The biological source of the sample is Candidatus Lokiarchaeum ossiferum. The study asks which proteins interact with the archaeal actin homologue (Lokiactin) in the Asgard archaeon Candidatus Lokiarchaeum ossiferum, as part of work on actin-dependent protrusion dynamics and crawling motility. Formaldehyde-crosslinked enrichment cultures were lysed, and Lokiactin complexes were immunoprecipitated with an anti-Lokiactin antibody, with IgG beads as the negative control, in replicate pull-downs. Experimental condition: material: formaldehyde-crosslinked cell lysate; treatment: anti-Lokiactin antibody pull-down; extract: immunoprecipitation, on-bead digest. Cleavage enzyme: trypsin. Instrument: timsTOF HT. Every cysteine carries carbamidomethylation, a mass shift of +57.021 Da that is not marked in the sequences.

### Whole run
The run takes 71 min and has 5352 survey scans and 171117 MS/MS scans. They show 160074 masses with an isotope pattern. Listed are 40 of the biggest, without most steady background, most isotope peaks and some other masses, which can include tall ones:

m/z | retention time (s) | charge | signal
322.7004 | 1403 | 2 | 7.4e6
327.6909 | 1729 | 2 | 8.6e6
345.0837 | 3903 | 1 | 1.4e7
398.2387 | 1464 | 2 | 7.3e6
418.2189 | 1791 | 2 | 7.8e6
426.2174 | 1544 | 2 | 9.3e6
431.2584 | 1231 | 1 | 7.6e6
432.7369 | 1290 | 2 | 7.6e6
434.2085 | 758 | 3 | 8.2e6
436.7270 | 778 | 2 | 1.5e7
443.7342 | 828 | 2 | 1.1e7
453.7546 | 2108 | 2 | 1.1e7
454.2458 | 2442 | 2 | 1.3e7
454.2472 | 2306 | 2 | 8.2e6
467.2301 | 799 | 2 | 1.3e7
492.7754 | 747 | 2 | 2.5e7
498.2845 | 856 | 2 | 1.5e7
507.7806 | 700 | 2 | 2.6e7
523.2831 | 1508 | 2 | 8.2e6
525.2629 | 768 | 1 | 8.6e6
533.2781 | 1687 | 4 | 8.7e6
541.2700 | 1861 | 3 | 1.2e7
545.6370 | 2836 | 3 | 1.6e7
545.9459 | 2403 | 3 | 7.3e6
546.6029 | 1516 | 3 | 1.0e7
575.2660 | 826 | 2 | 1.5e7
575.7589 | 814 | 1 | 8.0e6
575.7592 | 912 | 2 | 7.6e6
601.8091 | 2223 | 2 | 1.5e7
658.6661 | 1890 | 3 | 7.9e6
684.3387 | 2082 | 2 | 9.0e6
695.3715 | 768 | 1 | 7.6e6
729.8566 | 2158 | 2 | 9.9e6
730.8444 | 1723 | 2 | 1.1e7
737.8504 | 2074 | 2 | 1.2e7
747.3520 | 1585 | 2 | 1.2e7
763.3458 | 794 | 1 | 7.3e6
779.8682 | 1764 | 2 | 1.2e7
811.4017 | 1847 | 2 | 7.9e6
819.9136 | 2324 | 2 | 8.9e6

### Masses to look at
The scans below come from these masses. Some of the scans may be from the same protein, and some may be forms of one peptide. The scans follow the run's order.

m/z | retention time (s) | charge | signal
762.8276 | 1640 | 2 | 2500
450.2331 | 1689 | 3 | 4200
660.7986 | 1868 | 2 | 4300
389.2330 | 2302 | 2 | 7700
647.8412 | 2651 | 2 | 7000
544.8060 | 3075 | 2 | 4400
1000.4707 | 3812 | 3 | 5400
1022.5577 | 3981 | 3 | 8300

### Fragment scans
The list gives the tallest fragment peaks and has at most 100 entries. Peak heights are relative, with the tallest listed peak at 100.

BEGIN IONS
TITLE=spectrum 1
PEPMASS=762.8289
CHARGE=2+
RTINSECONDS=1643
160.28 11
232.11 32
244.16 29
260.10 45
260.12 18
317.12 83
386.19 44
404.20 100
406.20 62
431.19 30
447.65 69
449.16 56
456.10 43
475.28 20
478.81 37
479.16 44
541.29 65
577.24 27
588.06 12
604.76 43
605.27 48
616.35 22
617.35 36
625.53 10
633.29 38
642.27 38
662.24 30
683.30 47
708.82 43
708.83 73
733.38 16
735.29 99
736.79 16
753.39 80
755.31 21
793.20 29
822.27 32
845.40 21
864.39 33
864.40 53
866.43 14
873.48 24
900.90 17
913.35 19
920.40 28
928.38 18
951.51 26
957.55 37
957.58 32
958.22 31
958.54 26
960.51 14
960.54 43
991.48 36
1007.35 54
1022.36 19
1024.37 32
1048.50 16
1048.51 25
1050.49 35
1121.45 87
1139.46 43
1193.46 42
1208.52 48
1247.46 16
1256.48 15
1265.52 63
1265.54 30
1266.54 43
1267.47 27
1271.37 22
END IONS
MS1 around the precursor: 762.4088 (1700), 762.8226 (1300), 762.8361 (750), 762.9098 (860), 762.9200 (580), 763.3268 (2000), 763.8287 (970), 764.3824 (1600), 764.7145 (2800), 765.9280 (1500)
Peptide: CVGCGQCSIVCPK (near certain, 99%)
Source protein: NAD(P)H-quinone oxidoreductase subunit I, chloroplastic (NEF87_000190, A0ABY6HK54)
Labelled peaks: 404.20 (y3+), 1121.45 (b10+), 317.12 (b3+), 1208.52 (y10+), 260.10 (b2+), 386.19 (y3-H2O+), 1266.54 (y11+ isotope), 604.76 (y10++), 991.48 (y8+), 822.27 (b7+), 662.24 (b6+), 1265.54 (y11+), 616.35 (y5+), 845.40 (y7-H2O+), 1048.50 (y9+)

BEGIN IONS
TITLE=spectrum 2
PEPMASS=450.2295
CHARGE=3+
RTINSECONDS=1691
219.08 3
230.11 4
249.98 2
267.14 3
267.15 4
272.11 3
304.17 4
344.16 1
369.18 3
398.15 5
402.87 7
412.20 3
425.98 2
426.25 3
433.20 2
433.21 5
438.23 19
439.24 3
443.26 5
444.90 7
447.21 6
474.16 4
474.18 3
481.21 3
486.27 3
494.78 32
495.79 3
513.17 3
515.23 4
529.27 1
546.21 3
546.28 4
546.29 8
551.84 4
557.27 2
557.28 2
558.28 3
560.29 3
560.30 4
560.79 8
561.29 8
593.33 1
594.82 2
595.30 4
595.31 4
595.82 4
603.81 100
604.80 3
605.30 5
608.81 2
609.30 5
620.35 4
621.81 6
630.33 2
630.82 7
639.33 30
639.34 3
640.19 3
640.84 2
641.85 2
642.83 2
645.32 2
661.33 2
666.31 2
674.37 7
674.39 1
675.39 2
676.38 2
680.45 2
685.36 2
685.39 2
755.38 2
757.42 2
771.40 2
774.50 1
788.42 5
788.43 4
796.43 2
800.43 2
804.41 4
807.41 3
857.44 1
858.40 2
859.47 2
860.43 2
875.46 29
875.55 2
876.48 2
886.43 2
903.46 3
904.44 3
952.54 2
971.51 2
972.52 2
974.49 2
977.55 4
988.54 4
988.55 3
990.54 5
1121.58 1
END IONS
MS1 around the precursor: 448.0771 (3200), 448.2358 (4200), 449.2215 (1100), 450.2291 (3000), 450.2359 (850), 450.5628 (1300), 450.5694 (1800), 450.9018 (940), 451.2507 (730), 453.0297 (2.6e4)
Peptide: none found

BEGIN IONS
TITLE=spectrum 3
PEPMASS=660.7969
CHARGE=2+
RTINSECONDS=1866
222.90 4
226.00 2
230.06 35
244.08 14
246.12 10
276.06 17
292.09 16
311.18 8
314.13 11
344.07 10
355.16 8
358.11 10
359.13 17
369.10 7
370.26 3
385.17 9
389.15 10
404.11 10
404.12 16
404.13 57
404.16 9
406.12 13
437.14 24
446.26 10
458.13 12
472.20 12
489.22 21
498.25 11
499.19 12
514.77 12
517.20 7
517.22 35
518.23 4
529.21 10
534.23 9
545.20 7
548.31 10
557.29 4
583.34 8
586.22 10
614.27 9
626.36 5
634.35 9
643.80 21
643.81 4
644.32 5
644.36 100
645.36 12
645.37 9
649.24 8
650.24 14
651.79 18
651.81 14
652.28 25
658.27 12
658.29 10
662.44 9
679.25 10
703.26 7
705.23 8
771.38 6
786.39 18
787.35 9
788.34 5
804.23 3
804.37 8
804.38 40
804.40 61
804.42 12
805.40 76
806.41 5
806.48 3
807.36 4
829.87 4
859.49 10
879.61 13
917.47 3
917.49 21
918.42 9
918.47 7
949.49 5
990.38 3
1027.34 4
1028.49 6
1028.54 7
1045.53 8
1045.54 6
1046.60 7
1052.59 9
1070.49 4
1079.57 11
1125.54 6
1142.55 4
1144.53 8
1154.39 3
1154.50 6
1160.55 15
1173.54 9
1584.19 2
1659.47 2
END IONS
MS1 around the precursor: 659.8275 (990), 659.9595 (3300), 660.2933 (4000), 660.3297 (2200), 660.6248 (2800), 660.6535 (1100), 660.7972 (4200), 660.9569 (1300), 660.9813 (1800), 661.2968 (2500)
Peptide: CDQICPTDAIK (near certain, 99%)
Source protein: NAD(P)H-quinone oxidoreductase subunit I, chloroplastic (NEF87_000190, A0ABY6HK54)
Labelled peaks: 644.36 (y6+), 804.40 (y7+), 404.13 (b3+), 652.28 (precursor-NH3++), 489.22 (a4+), 786.39 (y7-H2O+), 651.79 (precursor-H2O++), 276.06 (b2+), 1160.55 (y10+), 499.19 (b4-H2O+), 498.25 (internal PTDAI), 446.26 (y4+), 787.35 (y7-NH3+), 385.17 (internal PTDA), 1045.53 (y9+), 517.20 (b4+), 1028.49 (y9-NH3+), 626.36 (y6-H2O+), 1142.55 (y10-H2O+), 990.38 (b8+), 917.47 (y8+)

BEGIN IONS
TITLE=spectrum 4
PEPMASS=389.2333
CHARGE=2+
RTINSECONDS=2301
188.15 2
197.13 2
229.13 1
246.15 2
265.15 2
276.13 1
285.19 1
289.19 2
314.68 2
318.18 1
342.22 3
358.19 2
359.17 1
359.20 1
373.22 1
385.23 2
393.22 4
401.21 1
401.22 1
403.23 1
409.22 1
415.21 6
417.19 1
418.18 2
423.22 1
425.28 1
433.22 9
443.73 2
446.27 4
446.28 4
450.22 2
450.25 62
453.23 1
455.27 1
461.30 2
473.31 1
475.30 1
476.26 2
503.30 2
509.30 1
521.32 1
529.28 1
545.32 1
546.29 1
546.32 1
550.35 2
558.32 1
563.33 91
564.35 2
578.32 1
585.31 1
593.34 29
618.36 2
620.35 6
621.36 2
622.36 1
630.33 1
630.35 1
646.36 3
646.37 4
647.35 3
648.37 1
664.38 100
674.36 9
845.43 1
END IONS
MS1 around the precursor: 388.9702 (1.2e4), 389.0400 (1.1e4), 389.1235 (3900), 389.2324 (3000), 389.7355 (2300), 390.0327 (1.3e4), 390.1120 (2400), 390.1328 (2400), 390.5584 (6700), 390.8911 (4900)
Peptide: LTIGFAR (near certain, 99%)
Source protein: glycogen phosphorylase (NEF87_001504, A0ABY6HNY2)
Labelled peaks: 664.38 (y6+), 563.33 (y5+), 450.25 (y4+), 433.22 (y4-NH3+), 393.22 (y3+), 647.35 (y6-NH3+), 246.15 (y2+), 197.13 (b2-H2O+), 318.18 (internal IGF), 229.13 (y2-NH3+), 276.13 (internal GFA)

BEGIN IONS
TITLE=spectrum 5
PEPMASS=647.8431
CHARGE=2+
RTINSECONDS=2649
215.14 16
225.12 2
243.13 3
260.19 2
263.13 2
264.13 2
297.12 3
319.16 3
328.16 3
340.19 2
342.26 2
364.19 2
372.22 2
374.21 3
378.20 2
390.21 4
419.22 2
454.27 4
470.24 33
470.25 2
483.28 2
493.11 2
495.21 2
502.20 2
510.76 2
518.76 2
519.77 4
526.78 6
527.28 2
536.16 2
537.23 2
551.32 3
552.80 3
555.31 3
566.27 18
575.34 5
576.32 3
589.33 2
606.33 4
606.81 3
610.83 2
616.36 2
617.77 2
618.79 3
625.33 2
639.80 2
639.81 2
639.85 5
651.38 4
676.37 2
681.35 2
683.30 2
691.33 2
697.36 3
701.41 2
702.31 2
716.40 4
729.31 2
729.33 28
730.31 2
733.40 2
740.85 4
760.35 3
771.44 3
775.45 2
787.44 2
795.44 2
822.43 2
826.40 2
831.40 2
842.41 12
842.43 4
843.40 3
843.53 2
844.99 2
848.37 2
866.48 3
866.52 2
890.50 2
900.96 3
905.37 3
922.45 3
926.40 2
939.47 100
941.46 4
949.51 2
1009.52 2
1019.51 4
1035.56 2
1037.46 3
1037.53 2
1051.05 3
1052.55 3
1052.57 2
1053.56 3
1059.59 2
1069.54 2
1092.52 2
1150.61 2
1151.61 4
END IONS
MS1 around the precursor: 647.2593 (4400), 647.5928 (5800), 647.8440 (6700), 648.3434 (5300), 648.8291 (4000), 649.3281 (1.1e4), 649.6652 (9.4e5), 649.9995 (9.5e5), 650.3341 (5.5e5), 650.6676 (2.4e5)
Peptide: EIIPLYYNNR (near certain, 99%)
Source protein: glycogen phosphorylase (NEF87_001504, A0ABY6HNY2)
Labelled peaks: 939.47 (y7+), 470.24 (y7++), 729.33 (y5+), 566.27 (y4+), 215.14 (a2+), 842.41 (y6+), 526.78 (y8++), 1053.56 (y8+ isotope), 1052.55 (y8+), 922.45 (y7-NH3+), 374.21 (internal PLY), 225.12 (b2-H2O+)

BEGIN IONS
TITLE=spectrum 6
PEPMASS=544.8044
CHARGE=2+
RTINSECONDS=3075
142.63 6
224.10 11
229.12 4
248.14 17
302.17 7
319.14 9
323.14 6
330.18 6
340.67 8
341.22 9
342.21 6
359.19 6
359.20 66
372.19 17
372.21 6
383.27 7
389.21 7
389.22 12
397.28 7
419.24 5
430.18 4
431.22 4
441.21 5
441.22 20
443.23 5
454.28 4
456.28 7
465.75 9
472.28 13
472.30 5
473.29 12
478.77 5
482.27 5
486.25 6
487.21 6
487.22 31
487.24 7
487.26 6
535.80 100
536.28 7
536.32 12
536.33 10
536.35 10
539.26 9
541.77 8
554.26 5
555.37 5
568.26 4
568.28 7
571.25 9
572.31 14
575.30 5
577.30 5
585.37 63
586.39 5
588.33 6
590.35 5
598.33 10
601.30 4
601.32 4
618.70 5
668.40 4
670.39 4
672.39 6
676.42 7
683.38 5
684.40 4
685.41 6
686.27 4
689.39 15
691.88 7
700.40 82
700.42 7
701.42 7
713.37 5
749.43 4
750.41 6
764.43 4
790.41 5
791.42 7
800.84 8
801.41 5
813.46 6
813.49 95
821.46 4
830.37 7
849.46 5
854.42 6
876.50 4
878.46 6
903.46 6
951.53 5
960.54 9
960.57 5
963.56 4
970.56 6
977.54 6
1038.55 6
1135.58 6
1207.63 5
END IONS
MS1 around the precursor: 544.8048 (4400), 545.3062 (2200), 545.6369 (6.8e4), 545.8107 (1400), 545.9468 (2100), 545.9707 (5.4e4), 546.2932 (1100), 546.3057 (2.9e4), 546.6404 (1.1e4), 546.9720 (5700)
Peptide: QFLDLIPSR (very likely, 90%)
Source protein: Small ribosomal subunit protein uS19 (rps19p, A0ABY6HXI8)
Labelled peaks: 535.80 (precursor-H2O++), 813.49 (y7+), 700.40 (y6+), 359.20 (y3+), 585.37 (y5+), 487.22 (b4-NH3+), 372.19 (b3-NH3+), 248.14 (a2+), 389.22 (b3+), 960.54 (y8+), 342.21 (internal LDL), 683.38 (y6-NH3+), 472.30 (y4+), 454.28 (y4-H2O+)

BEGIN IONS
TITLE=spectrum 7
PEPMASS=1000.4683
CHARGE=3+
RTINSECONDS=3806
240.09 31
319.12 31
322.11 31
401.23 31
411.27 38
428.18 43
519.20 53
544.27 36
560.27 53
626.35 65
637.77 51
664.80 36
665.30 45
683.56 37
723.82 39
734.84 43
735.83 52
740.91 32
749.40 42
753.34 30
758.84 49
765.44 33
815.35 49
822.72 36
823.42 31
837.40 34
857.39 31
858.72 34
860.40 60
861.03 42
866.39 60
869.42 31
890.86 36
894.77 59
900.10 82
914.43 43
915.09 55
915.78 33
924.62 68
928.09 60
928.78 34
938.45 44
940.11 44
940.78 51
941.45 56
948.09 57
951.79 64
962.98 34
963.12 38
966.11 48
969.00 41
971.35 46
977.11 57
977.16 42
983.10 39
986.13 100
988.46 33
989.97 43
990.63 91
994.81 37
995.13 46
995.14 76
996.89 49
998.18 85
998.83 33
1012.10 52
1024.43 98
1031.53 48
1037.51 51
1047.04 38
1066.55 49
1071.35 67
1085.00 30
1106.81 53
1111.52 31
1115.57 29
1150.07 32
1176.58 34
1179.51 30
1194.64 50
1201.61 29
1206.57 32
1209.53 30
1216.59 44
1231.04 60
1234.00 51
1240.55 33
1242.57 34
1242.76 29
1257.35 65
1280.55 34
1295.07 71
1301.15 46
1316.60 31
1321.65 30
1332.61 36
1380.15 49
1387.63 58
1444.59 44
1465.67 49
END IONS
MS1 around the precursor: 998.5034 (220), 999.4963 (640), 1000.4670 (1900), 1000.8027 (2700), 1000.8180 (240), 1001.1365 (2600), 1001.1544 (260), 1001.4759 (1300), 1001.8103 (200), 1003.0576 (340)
Peptide: none found

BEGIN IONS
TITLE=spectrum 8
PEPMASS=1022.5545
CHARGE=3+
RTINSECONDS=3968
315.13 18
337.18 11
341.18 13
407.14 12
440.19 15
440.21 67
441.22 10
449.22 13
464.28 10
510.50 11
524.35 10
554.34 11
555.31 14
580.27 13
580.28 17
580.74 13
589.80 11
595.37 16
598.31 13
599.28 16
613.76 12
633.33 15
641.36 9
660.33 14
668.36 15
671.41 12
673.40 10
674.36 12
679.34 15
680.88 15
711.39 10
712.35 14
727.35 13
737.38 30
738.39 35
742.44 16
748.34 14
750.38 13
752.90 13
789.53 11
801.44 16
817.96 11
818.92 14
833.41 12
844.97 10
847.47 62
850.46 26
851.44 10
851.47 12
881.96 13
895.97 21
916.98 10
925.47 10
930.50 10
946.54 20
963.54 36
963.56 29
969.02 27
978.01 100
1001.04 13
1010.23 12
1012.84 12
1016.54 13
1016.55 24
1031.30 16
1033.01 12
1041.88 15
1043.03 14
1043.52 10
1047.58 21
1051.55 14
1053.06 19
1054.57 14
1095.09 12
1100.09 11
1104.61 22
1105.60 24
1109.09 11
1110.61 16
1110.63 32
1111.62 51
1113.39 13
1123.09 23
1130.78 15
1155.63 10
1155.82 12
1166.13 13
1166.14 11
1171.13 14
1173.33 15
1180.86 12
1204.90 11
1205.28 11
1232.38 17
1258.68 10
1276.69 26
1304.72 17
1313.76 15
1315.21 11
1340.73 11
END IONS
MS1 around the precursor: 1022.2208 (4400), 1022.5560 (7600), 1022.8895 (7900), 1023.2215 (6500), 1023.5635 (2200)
Peptide: no peptide assigned

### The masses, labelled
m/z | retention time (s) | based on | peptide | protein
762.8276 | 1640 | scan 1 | CVGCGQCSIVCPK | NAD(P)H-quinone oxidoreductase subunit I, chloroplastic (A0ABY6HK54)
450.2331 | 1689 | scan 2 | no label | -
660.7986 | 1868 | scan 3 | CDQICPTDAIK | NAD(P)H-quinone oxidoreductase subunit I, chloroplastic (A0ABY6HK54)
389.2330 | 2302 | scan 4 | LTIGFAR | glycogen phosphorylase (A0ABY6HNY2)
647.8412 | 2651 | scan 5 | EIIPLYYNNR | glycogen phosphorylase (A0ABY6HNY2)
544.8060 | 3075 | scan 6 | QFLDLIPSR | rps19p
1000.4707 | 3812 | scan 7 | no label | -
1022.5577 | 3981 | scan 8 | no label | -

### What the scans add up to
- Scans 1 and 3: 2 peptides of NAD(P)H-quinone oxidoreductase subunit I, chloroplastic (NEF87_000190, A0ABY6HK54). These scans cover residues 35-47 and 169-179 of its 251 residues.
- Scans 4 and 5: 2 peptides of glycogen phosphorylase (NEF87_001504, A0ABY6HNY2). These scans cover residues 350-356 and 515-524 of its 569 residues.